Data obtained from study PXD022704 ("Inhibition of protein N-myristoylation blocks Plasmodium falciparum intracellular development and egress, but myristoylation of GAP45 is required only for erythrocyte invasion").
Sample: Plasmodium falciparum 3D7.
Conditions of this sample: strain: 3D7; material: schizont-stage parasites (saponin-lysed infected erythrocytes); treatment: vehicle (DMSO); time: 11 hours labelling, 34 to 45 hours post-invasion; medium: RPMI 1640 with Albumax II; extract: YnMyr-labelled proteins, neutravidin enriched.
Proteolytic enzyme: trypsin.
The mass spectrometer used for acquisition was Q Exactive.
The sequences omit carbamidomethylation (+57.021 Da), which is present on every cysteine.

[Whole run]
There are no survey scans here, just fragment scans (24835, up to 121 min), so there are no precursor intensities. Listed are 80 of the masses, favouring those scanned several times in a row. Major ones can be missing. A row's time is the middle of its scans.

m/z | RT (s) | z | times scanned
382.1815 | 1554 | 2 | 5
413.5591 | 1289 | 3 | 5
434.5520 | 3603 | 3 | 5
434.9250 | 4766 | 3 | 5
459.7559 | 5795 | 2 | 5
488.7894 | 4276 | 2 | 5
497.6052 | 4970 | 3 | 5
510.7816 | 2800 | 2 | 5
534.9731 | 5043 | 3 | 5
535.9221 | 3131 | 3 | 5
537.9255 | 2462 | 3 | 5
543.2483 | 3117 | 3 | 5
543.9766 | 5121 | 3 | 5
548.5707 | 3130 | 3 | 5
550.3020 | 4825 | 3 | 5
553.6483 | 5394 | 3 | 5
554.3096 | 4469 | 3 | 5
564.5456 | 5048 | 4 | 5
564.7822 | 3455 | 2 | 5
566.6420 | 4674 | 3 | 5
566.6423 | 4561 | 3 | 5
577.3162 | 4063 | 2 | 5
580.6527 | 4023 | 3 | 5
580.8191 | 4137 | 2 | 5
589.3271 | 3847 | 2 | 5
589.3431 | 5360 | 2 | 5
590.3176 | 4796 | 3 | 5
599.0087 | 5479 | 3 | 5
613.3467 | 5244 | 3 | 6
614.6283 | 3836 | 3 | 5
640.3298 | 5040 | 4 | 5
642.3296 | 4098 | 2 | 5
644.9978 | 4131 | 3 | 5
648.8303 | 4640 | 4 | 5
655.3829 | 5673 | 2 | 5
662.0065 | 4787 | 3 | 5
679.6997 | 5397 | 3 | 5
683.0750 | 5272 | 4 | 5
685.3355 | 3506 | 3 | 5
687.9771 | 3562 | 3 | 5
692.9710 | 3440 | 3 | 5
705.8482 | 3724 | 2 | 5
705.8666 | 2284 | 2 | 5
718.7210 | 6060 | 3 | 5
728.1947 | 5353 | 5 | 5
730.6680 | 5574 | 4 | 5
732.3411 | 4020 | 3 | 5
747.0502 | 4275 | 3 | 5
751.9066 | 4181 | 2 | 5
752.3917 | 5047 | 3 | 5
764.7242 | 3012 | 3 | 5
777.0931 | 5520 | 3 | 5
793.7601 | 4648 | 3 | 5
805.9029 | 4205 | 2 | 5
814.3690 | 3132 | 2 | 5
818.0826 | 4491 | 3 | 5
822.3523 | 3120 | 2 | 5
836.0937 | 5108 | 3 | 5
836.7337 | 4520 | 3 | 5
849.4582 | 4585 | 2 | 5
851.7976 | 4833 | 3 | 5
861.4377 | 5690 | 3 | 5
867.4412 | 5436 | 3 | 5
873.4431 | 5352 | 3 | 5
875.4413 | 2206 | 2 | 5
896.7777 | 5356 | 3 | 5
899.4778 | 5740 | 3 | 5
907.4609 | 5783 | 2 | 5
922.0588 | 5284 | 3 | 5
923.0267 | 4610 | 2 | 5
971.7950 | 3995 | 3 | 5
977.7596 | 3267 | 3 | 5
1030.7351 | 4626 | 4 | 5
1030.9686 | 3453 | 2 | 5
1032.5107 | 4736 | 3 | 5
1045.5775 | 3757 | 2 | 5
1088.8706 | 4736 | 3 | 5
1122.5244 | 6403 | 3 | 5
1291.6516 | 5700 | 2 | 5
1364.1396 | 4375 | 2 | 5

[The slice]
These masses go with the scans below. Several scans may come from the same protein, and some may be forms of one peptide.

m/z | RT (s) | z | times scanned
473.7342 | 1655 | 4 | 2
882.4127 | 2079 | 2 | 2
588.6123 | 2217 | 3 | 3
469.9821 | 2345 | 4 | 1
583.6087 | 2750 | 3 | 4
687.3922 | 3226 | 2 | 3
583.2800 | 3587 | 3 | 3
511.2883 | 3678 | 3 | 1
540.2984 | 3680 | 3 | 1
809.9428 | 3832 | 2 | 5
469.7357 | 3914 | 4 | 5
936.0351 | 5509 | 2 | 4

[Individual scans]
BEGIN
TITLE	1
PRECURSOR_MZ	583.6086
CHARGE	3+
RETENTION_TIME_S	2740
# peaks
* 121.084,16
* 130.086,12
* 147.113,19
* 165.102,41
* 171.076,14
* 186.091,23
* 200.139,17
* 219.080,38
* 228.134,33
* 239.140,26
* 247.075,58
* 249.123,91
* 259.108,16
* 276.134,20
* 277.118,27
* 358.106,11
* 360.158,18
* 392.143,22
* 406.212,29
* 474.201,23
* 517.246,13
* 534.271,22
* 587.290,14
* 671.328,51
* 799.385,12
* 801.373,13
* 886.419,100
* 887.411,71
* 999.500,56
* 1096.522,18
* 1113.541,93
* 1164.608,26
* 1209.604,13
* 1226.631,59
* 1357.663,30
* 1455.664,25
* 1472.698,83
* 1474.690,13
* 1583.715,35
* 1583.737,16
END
Annotated peaks: [(147.113, "y1 +K"), (406.212, "y3 +CV"), (534.271, "y4 +Q"), (671.328, "y5 +H"), (799.385, "y6 +Q"), (886.419, "y7 +S"), (999.500, "y8 +I"), (1113.541, "y9 +N"), (1226.631, "y10 +L"), (1357.663, "y11 +M"), (1472.698, "y12 +D"), (801.373, "y13 2+ +Q[Deamidated]"), (277.118, "b2 +FQ[Deamidated]"), (392.143, "b3 +D"), (130.086, "y1-NH3"), (517.246, "y4-NH3"), (1096.522, "y9-NH3"), (1209.604, "y10-NH3"), (1455.664, "y12-NH3"), (1583.737, "y13-H2O"), (259.108, "b2-H2O"), (249.123, "a2"), (200.139, "internal LN-CO"), (219.080, "internal DM-CO"), (228.134, "internal LN"), (247.075, "internal DM"), (360.158, "internal DML"), (474.201, "internal DMLN")]
Top hit: FQ[Deamidated]DMLNISQHQCVK
Estimated confidence: 85%
Protein: Merozoite surface protein 1 (MSP1, Q8I0U8)

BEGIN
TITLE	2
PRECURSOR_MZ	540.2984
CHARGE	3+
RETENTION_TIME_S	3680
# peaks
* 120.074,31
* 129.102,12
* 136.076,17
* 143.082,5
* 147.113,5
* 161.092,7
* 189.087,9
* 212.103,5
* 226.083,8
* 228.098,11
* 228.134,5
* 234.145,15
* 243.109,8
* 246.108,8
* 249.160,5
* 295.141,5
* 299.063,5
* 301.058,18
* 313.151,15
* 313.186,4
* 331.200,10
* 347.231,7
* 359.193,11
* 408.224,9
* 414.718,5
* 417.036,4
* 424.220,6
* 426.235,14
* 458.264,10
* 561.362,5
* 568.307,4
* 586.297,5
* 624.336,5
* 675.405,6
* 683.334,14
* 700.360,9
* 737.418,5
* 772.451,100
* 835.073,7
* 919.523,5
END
Annotated peaks: [(147.113, "y1 +K"), (234.145, "y2 +S"), (347.231, "y3 +I"), (561.362, "y5 +TI"), (675.405, "y6 +N"), (772.451, "y7 +P"), (919.523, "y8 +F"), (189.087, "b2 +ST"), (246.108, "b3 +G"), (359.193, "b4 +L"), (458.264, "b5 +V"), (700.360, "b7 +QN"), (129.102, "y1-H2O"), (228.098, "b3-H2O"), (568.307, "b6-H2O"), (683.334, "b7-NH3"), (161.092, "a2"), (331.200, "a4"), (212.103, "internal PN"), (228.134, "internal VQ"), (243.109, "internal QN"), (295.141, "internal PNT-H2O"), (313.151, "internal PNT"), (426.235, "internal PNTI")]
Top hit: STGLVQNFPNTIISK
Estimated confidence: 99%
Protein: Merozoite surface protein 1 (MSP1, Q8I0U8)

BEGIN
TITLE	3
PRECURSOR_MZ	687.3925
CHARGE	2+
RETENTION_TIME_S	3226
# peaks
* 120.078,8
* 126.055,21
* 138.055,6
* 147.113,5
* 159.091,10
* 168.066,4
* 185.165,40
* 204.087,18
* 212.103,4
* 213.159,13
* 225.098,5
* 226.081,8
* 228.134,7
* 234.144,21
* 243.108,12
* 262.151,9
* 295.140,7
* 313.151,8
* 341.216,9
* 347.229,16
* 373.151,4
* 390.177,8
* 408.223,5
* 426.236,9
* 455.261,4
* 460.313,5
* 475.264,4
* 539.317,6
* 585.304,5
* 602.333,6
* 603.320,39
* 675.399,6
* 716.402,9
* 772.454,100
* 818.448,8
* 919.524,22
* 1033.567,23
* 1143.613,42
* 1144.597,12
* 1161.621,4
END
Relative to scan 2, the neutral mass is about 245.10 Da lighter. Recurring here: that scan's y1, y2, y3, y6, y7 and y8. Shifted by that mass: that scan's b5 to 213.159 (b2 here), b7 to 455.261 (b4 here).
Annotated peaks: [(147.113, "y1 +K"), (234.144, "y2 +S"), (347.229, "y3 +I"), (460.313, "y4 +I"), (675.399, "y6 +NT"), (772.454, "y7 +P"), (919.524, "y8 +F"), (1033.567, "y9 +N"), (1161.621, "y10 +Q"), (213.159, "b2 +LV"), (341.216, "b3 +Q"), (455.261, "b4 +N"), (602.333, "b5 +F"), (1143.613, "y10-H2O"), (1144.597, "y10-NH3"), (585.304, "b5-NH3"), (185.165, "a2"), (212.103, "internal PN"), (228.134, "internal VQ"), (243.108, "internal QN"), (295.140, "internal PNT-H2O"), (313.151, "internal PNT"), (390.177, "internal QNF"), (426.236, "internal PNTI"), (539.317, "internal PNTII")]
Top hit: LVQNFPNTIISK
Estimated confidence: 99%
Protein: Merozoite surface protein 1 (MSP1, Q8I0U8)

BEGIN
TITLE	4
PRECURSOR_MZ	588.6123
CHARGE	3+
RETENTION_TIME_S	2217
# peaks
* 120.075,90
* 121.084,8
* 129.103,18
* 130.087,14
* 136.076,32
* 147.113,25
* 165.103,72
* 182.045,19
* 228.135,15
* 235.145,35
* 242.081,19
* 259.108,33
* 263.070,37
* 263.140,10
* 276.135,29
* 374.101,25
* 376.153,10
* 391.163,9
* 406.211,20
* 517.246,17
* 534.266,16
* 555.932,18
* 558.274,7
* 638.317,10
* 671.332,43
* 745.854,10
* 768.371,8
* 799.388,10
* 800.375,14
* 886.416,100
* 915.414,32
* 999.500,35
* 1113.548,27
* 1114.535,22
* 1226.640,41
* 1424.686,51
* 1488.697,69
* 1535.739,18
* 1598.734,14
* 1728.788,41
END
Relative to scan 1, the neutral mass is about 15.01 Da heavier. Recurring here: scan 1's y3, y4, y5, y6, y7, y8, y9 and y10.
Annotated peaks: [(147.113, "y1 +K"), (406.211, "y3 +CV"), (534.266, "y4 +Q"), (671.332, "y5 +H"), (799.388, "y6 +Q"), (886.416, "y7 +S"), (999.500, "y8 +I"), (1113.548, "y9 +N"), (1226.640, "y10 +L"), (1488.697, "y12 +DM[Oxidation]"), (276.135, "b2 +FQ"), (391.163, "b3 +D"), (129.103, "y1-H2O"), (130.087, "y1-NH3"), (517.246, "y4-NH3"), (1598.734, "y13-H2O"), (800.375, "y13-NH3 2+"), (259.108, "b2-NH3"), (228.135, "internal LN"), (263.070, "internal DM[Oxidation]"), (376.153, "internal DM[Oxidation]L")]
Top hit: FQDM[Oxidation]LNISQHQCVK
Estimated confidence: 99%
Protein: Merozoite surface protein 1 (MSP1, Q8I0U8)

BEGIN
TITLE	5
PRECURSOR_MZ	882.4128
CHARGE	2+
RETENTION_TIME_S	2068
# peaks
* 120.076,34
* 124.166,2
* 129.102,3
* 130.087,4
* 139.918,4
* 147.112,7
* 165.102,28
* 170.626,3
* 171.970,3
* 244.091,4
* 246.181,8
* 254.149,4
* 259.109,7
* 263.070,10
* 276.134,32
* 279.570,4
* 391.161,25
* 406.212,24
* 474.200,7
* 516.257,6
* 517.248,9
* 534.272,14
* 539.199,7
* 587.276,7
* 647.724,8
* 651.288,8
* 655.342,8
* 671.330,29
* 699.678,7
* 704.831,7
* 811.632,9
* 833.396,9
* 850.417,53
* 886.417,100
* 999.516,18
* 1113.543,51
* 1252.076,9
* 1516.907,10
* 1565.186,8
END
Same neutral mass as scan 4, in a different charge state, but 2 min earlier. Shared peaks include scan 4's b3, y1, y3, y4, y5, y7, y8 and y9.
Annotated peaks: [(147.112, "y1 +K"), (246.181, "y2 +V"), (406.212, "y3 +C"), (534.272, "y4 +Q"), (671.330, "y5 +H"), (886.417, "y7 +SQ"), (999.516, "y8 +I"), (1113.543, "y9 +N"), (276.134, "b2 +FQ"), (391.161, "b3 +D"), (651.288, "b5 +M[Oxidation]L"), (129.102, "y1-H2O"), (130.087, "y1-NH3"), (516.257, "y4-H2O"), (517.248, "y4-NH3"), (259.109, "b2-NH3"), (474.200, "b4-CH4SO"), (850.417, "precursor-CH4SO 2+"), (244.091, "internal QD"), (263.070, "internal DM[Oxidation]")]
Top hit: FQDM[Oxidation]LNISQHQCVK
Estimated confidence: 99%
Protein: Merozoite surface protein 1 (MSP1, Q8I0U8)

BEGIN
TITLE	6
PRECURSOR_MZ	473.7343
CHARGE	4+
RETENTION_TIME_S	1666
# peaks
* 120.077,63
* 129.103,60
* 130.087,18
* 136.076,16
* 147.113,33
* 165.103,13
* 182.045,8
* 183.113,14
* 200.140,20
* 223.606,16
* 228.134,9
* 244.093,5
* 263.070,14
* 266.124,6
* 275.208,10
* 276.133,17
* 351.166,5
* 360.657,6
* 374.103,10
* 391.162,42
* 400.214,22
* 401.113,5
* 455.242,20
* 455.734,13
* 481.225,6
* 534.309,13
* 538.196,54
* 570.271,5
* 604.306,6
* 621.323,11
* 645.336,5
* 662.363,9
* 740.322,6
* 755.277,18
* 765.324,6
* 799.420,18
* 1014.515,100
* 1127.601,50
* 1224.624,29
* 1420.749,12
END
Relative to scan 4, this peptide measures about 128.09 Da heavier. Shared peaks include that scan's b2, b3 and y1. Moved by the same mass: that scan's y3 to 534.309 (y4 here), y4 to 662.363 (y5 here), y5 to 799.420 (y6 here), y7 to 1014.515 (y8 here), y8 to 1127.601 (y9 here).
Annotated peaks: [(147.113, "y1 +K"), (275.208, "y2 +K"), (534.309, "y4 +CV"), (662.363, "y5 +Q"), (799.420, "y6 +H"), (400.214, "y6 2+"), (1014.515, "y8 +SQ"), (1127.601, "y9 +I"), (621.323, "y10 2+ +N"), (276.133, "b2 +FQ"), (391.162, "b3 +D"), (538.196, "b4 +M[Oxidation]"), (765.324, "b6 +LN"), (129.103, "y1-H2O"), (130.087, "y1-NH3"), (645.336, "y5-NH3"), (455.734, "y7-NH3 2+"), (1224.624, "y10-NH3"), (200.140, "internal LN-CO"), (228.134, "internal LN"), (244.093, "internal QD"), (263.070, "internal DM[Oxidation]"), (266.124, "internal QH")]
Top hit: FQDM[Oxidation]LNISQHQCVKK
Estimated confidence: 99%
Protein: Merozoite surface protein 1 (MSP1, Q8I0U8)

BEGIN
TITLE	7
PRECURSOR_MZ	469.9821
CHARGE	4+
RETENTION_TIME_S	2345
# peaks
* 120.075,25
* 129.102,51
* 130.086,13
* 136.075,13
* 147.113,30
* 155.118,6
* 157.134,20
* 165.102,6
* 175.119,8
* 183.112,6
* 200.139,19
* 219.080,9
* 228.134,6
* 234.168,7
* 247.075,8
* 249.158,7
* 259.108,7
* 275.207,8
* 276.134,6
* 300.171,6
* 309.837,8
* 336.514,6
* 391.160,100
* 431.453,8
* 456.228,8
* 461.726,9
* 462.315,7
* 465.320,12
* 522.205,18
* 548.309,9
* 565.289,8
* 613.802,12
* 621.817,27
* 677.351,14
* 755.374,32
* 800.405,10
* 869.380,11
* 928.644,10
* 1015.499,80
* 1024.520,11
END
Compared with scan 6, this peptide measures about 15.01 Da lighter. The peaks in common include that scan's b2, b3, y1 and y2.
Annotated peaks: [(147.113, "y1 +K"), (275.207, "y2 +K"), (800.405, "y6"), (1015.499, "y8 +SQ"), (621.817, "y10 2+ +NI"), (276.134, "b2 +FQ"), (391.160, "b3 +D"), (522.205, "b4 +M"), (129.102, "y1-H2O"), (130.086, "y1-NH3"), (456.228, "y7-NH3 2+"), (259.108, "b2-NH3"), (200.139, "internal LN-CO"), (219.080, "internal DM-CO"), (228.134, "internal LN"), (247.075, "internal DM")]
Top hit: FQDMLNISQHQ[Deamidated]CVKK
Estimated confidence: 80%
Alternative assignments: FQDMLNISQ[Deamidated]HQCVKK (10%)
Same sequence; the site is what is uncertain.
Protein: Merozoite surface protein 1 (MSP1, Q8I0U8)

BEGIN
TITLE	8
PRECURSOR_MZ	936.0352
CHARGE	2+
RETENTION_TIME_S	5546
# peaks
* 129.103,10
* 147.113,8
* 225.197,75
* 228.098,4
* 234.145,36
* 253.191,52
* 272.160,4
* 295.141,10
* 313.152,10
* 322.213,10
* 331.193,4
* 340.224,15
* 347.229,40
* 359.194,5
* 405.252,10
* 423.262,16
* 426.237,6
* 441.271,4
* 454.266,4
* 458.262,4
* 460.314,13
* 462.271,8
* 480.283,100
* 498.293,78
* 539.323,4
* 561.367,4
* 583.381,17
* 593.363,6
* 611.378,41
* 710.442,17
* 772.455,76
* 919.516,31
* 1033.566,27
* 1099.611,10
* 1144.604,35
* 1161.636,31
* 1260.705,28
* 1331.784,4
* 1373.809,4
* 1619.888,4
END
Compared with scan 2, this peptide measures about 252.18 Da heavier. Shared peaks include that scan's y1, y2, y3, y5, y7 and y8. Moved by the same mass: that scan's b2 to 441.271 (b4 here), b3 to 498.293 (b5 here), b4 to 611.378 (b6 here), b5 to 710.442 (b7 here).
Annotated peaks: [(147.113, "y1 +K"), (234.145, "y2 +S"), (347.229, "y3 +I"), (460.314, "y4 +I"), (561.367, "y5 +T"), (772.455, "y7 +PN"), (919.516, "y8 +F"), (1033.566, "y9 +N"), (1161.636, "y10 +Q"), (1260.705, "y11 +V"), (253.191, "b2 +[Delta:H(2)C(2)]-LL"), (340.224, "b3 +S"), (441.271, "b4 +T"), (498.293, "b5 +G"), (611.378, "b6 +L"), (710.442, "b7 +V"), (1099.611, "b10 +QNF"), (129.103, "y1-H2O"), (1144.604, "y10-NH3"), (322.213, "b3-H2O"), (423.262, "b4-H2O"), (480.283, "b5-H2O"), (593.363, "b6-H2O"), (225.197, "a2"), (583.381, "a6"), (272.160, "internal TGL"), (295.141, "internal PNT-H2O"), (313.152, "internal PNT"), (359.194, "internal LSTG"), (426.237, "internal PNTI"), (539.323, "internal PNTII")]
Top hit: [Delta:H(2)C(2)]-LLSTGLVQNFPNTIISK
Estimated confidence: 90%
Protein: Merozoite surface protein 1 (MSP1, Q8I0U8)

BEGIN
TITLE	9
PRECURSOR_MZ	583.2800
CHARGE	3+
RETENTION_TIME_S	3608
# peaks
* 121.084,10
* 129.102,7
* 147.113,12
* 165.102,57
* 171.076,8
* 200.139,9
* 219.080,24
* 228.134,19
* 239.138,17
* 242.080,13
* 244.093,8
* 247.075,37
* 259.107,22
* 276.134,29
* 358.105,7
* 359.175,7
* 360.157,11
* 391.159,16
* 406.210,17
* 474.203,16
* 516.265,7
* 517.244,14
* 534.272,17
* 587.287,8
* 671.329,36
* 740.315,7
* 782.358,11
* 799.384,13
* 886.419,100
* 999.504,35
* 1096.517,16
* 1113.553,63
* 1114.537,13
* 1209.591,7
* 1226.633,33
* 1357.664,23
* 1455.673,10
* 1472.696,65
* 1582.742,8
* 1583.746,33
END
Against scan 1, the neutral mass is about 0.99 Da lighter. Shared peaks include scan 1's y5, y6, y7, y8, y9, y10, y11 and y12. Moved by the same mass: that scan's b2 to 276.134, b3 to 391.159.
Annotated peaks: [(147.113, "y1 +K"), (406.210, "y3 +CV"), (534.272, "y4 +Q"), (671.329, "y5 +H"), (799.384, "y6 +Q"), (886.419, "y7 +S"), (999.504, "y8 +I"), (1113.553, "y9 +N"), (1226.633, "y10 +L"), (1357.664, "y11 +M"), (1472.696, "y12 +D"), (276.134, "b2 +FQ"), (391.159, "b3 +D"), (129.102, "y1-H2O"), (517.244, "y4-NH3"), (782.358, "y6-NH3"), (1096.517, "y9-NH3"), (1209.591, "y10-NH3"), (1455.673, "y12-NH3"), (1582.742, "y13-H2O"), (1583.746, "y13-NH3"), (259.107, "b2-NH3"), (200.139, "internal LN-CO"), (219.080, "internal DM-CO"), (228.134, "internal LN"), (244.093, "internal QD"), (247.075, "internal DM"), (359.175, "internal MLN"), (360.157, "internal DML"), (474.203, "internal DMLN")]
Top hit: FQDMLNISQHQCVK
Estimated confidence: 99%
Protein: Merozoite surface protein 1 (MSP1, Q8I0U8)

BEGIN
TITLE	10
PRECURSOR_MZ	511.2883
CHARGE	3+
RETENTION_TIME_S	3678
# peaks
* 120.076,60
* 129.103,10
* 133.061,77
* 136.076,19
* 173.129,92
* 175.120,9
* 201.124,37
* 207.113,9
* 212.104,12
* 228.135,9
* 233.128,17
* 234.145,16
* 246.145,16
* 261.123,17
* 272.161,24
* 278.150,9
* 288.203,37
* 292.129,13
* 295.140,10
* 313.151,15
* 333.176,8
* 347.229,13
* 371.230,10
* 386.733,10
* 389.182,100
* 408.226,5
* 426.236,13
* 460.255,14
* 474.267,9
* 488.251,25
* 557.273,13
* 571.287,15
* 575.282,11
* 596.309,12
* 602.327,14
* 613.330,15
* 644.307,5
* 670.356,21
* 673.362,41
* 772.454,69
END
Compared with scan 2, this peptide measures about 87.03 Da lighter. Recurring here: scan 2's y2, y3 and y7. Moved by the same mass: that scan's b4 to 272.161 (b3 here), b5 to 371.230 (b4 here), b7 to 613.330 (b6 here).
Annotated peaks: [(234.145, "y2 +SK"), (347.229, "y3 +I"), (772.454, "y7"), (386.733, "y7 2+"), (272.161, "b3 +TGL"), (371.230, "b4 +V"), (613.330, "b6 +QN"), (129.103, "y1-H2O"), (596.309, "b6-NH3")]
Top hit: TGLVQNFPNTIISK
Estimated confidence: 90%
Protein: Merozoite surface protein 1 (MSP1, Q8I0U8)

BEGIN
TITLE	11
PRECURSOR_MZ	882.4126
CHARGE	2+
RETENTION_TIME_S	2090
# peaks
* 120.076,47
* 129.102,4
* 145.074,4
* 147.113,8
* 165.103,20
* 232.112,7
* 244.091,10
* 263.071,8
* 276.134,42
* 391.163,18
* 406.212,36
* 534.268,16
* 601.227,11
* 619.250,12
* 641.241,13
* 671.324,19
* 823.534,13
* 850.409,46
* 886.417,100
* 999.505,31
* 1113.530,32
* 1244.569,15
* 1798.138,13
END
Same precursor as scan 5 and at about the same time. The peaks in common include that scan's b3, y1, y3, y4, y5, y7, y8 and y9.
Annotated peaks: [(147.113, "y1 +K"), (406.212, "y3 +CV"), (534.268, "y4 +Q"), (671.324, "y5 +H"), (886.417, "y7 +SQ"), (999.505, "y8 +I"), (1113.530, "y9 +N"), (276.134, "b2 +FQ"), (391.163, "b3 +D"), (129.102, "y1-H2O"), (850.409, "precursor-CH4SO 2+"), (244.091, "internal QD"), (263.071, "internal DM[Oxidation]")]
Top hit: FQDM[Oxidation]LNISQHQCVK
Estimated confidence: 99%
Protein: Merozoite surface protein 1 (MSP1, Q8I0U8)

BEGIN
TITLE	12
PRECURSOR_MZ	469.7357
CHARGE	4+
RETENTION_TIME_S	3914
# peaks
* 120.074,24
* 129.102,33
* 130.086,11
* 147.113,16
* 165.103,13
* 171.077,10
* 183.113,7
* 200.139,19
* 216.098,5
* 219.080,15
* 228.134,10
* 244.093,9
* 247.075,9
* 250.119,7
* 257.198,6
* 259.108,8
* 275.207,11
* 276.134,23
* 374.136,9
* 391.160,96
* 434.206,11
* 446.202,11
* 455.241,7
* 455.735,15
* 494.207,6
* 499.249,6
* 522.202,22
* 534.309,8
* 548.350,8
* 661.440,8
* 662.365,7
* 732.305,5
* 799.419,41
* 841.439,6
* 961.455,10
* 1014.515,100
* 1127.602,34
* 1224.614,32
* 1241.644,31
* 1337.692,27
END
Against scan 6, the neutral mass is about 15.99 Da lighter. Recurring here: scan 6's b3, y1, y2, y4, y5, y6, y8 and y9. Shifted by that mass: scan 6's b4 to 522.202.
Annotated peaks: [(147.113, "y1 +K"), (275.207, "y2 +K"), (534.309, "y4 +CV"), (662.365, "y5 +Q"), (799.419, "y6 +H"), (1014.515, "y8 +SQ"), (1127.602, "y9 +I"), (1241.644, "y10 +N"), (276.134, "b2 +FQ"), (391.160, "b3 +D"), (522.202, "b4 +M"), (129.102, "y1-H2O"), (130.086, "y1-NH3"), (257.198, "y2-H2O"), (455.735, "y7-NH3 2+"), (499.249, "y8-NH3 2+"), (1224.614, "y10-NH3"), (1337.692, "y11-NH3"), (259.108, "b2-NH3"), (374.136, "b3-NH3"), (732.305, "b6-NH3"), (494.207, "a4"), (200.139, "internal LN-CO"), (216.098, "internal SQ"), (219.080, "internal DM-CO"), (228.134, "internal LN"), (244.093, "internal QD"), (247.075, "internal DM")]
Top hit: FQDMLNISQHQCVKK
Estimated confidence: 99%
Protein: Merozoite surface protein 1 (MSP1, Q8I0U8)

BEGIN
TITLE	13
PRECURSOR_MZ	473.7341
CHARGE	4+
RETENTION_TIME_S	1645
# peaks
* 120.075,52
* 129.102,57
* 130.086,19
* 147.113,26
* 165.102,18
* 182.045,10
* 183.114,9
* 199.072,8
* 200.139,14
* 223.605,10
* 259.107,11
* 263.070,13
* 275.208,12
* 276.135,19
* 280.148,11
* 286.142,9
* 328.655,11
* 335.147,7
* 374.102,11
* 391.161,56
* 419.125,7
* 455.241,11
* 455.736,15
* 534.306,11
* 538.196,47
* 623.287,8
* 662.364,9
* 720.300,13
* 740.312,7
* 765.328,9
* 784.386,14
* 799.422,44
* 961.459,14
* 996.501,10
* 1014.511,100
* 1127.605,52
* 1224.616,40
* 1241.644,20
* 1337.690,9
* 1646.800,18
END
Same precursor as scan 6 and at about the same time. The peaks in common include that scan's b6, y1, y2, y4, y5, y6, y8 and y9.
Annotated peaks: [(147.113, "y1 +K"), (275.208, "y2 +K"), (534.306, "y4 +CV"), (662.364, "y5 +Q"), (799.422, "y6 +H"), (1014.511, "y8 +SQ"), (1127.605, "y9 +I"), (1241.644, "y10 +N"), (276.135, "b2 +FQ"), (391.161, "b3 +D"), (538.196, "b4 +M[Oxidation]"), (765.328, "b6 +LN"), (129.102, "y1-H2O"), (130.086, "y1-NH3"), (455.736, "y7-NH3 2+"), (996.501, "y8-H2O"), (1224.616, "y10-NH3"), (1337.690, "y11-NH3"), (259.107, "b2-NH3"), (263.070, "internal DM[Oxidation]")]
Top hit: FQDM[Oxidation]LNISQHQCVKK
Estimated confidence: 99%
Protein: Merozoite surface protein 1 (MSP1, Q8I0U8)

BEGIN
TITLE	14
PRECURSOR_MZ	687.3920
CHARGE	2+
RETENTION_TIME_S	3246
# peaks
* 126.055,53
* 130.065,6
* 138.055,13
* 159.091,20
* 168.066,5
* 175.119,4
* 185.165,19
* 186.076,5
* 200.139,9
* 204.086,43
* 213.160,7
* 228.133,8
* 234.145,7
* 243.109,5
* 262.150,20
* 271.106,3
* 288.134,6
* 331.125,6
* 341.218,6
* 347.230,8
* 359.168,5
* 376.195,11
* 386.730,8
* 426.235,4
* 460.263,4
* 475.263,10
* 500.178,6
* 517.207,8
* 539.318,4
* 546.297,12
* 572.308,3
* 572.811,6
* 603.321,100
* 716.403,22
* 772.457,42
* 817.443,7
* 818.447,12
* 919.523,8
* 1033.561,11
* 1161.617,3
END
The same precursor as scan 3 and at about the same time. Shared peaks include scan 3's b2, b3, y2, y3, y7, y8, y9 and y10.
Annotated peaks: [(234.145, "y2 +SK"), (347.230, "y3 +I"), (772.457, "y7"), (386.730, "y7 2+"), (919.523, "y8 +F"), (460.263, "y8 2+"), (1033.561, "y9 +N"), (1161.617, "y10 +Q"), (213.160, "b2 +LV"), (341.218, "b3 +Q"), (572.308, "y10-H2O 2+"), (572.811, "y10-NH3 2+"), (185.165, "a2"), (359.168, "internal NFP"), (426.235, "internal PNTI"), (539.318, "internal PNTII")]
Top hit: LVQNFPNTIISK
Estimated confidence: 99%
Protein: Merozoite surface protein 1 (MSP1, Q8I0U8)

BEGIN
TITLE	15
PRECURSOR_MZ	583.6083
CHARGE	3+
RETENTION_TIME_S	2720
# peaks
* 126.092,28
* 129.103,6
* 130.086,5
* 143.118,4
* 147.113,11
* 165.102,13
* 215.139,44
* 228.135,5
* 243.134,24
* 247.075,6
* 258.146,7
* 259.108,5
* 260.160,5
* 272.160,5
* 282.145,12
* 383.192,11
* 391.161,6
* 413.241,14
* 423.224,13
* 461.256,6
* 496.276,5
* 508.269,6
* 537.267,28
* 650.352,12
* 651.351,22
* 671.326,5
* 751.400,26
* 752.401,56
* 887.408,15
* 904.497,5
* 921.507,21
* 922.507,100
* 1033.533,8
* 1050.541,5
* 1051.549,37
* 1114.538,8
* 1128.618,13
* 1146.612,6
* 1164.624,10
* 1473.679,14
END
Compared with scan 9, the neutral mass is about 0.98 Da heavier. Recurring here: scan 9's b3, y1 and y5. Shifted by that mass: that scan's y7 to 887.408, y9 to 1114.538, y12 to 1473.679.
Annotated peaks: [(147.113, "y1 +K"), (671.326, "y5"), (887.408, "y7 +SQ[Deamidated]"), (1114.538, "y9 +NI"), (1473.679, "y12 +DML"), (391.161, "b3 +FQD"), (129.103, "y1-H2O"), (130.086, "y1-NH3"), (259.108, "b2-NH3")]
Top hit: FQDMLNISQ[Deamidated]HQCVK
Estimated confidence: 80%
Protein: Merozoite surface protein 1 (MSP1, Q8I0U8), if the peptide is right

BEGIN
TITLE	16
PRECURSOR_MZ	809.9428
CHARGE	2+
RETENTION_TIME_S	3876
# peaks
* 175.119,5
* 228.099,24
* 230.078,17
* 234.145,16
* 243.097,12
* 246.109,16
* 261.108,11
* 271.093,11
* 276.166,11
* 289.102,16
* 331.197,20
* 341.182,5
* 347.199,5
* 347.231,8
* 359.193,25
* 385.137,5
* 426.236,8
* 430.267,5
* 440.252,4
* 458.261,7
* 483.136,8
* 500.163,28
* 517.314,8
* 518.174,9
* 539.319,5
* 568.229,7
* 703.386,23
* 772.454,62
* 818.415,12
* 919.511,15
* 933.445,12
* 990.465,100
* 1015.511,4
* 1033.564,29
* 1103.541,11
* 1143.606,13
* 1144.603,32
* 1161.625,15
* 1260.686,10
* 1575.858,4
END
Same neutral mass as scan 2, at another charge, but 3 min later. Shared peaks include that scan's b3, b4, b5, y2, y3, y7 and y8.
Annotated peaks: [(234.145, "y2 +SK"), (347.231, "y3 +I"), (772.454, "y7"), (919.511, "y8 +F"), (1033.564, "y9 +N"), (1161.625, "y10 +Q"), (1260.686, "y11 +V"), (246.109, "b3 +STG"), (359.193, "b4 +L"), (458.261, "b5 +V"), (1143.606, "y10-H2O"), (1144.603, "y10-NH3"), (228.099, "b3-H2O"), (341.182, "b4-H2O"), (440.252, "b5-H2O"), (331.197, "a4"), (430.267, "a5"), (426.236, "internal PNTI"), (539.319, "internal PNTII")]
Top hit: STGLVQNFPNTIISK
Estimated confidence: 99%
Protein: Merozoite surface protein 1 (MSP1, Q8I0U8)

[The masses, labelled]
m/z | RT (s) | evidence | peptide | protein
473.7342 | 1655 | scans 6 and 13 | FQDM[Oxidation]LNISQHQCVKK | MSP1
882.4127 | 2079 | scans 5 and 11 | FQDM[Oxidation]LNISQHQCVK | MSP1
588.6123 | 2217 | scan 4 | FQDM[Oxidation]LNISQHQCVK | MSP1
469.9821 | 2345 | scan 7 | FQDMLNISQHQ[Deamidated]CVKK (site uncertain) | MSP1
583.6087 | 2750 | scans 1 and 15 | FQ[Deamidated]DMLNISQHQCVK | MSP1
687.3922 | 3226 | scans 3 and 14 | LVQNFPNTIISK | MSP1
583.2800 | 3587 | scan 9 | FQDMLNISQHQCVK | MSP1
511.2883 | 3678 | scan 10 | TGLVQNFPNTIISK | MSP1
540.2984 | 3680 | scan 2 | STGLVQNFPNTIISK | MSP1
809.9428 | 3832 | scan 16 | STGLVQNFPNTIISK | MSP1
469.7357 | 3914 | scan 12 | FQDMLNISQHQCVKK | MSP1
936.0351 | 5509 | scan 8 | [Delta:H(2)C(2)]-LLSTGLVQNFPNTIISK | MSP1

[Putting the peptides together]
- Scans 1, 2, 3, 4, 5, 6, 7, 8, 9, 10, 11, 12, 13, 14 and 16: 6 peptides of Merozoite surface protein 1 (MSP1, Q8I0U8). These scans cover residues 1580-1596 and 1602-1616 of its 1720 residues. Scan 15 may belong here too.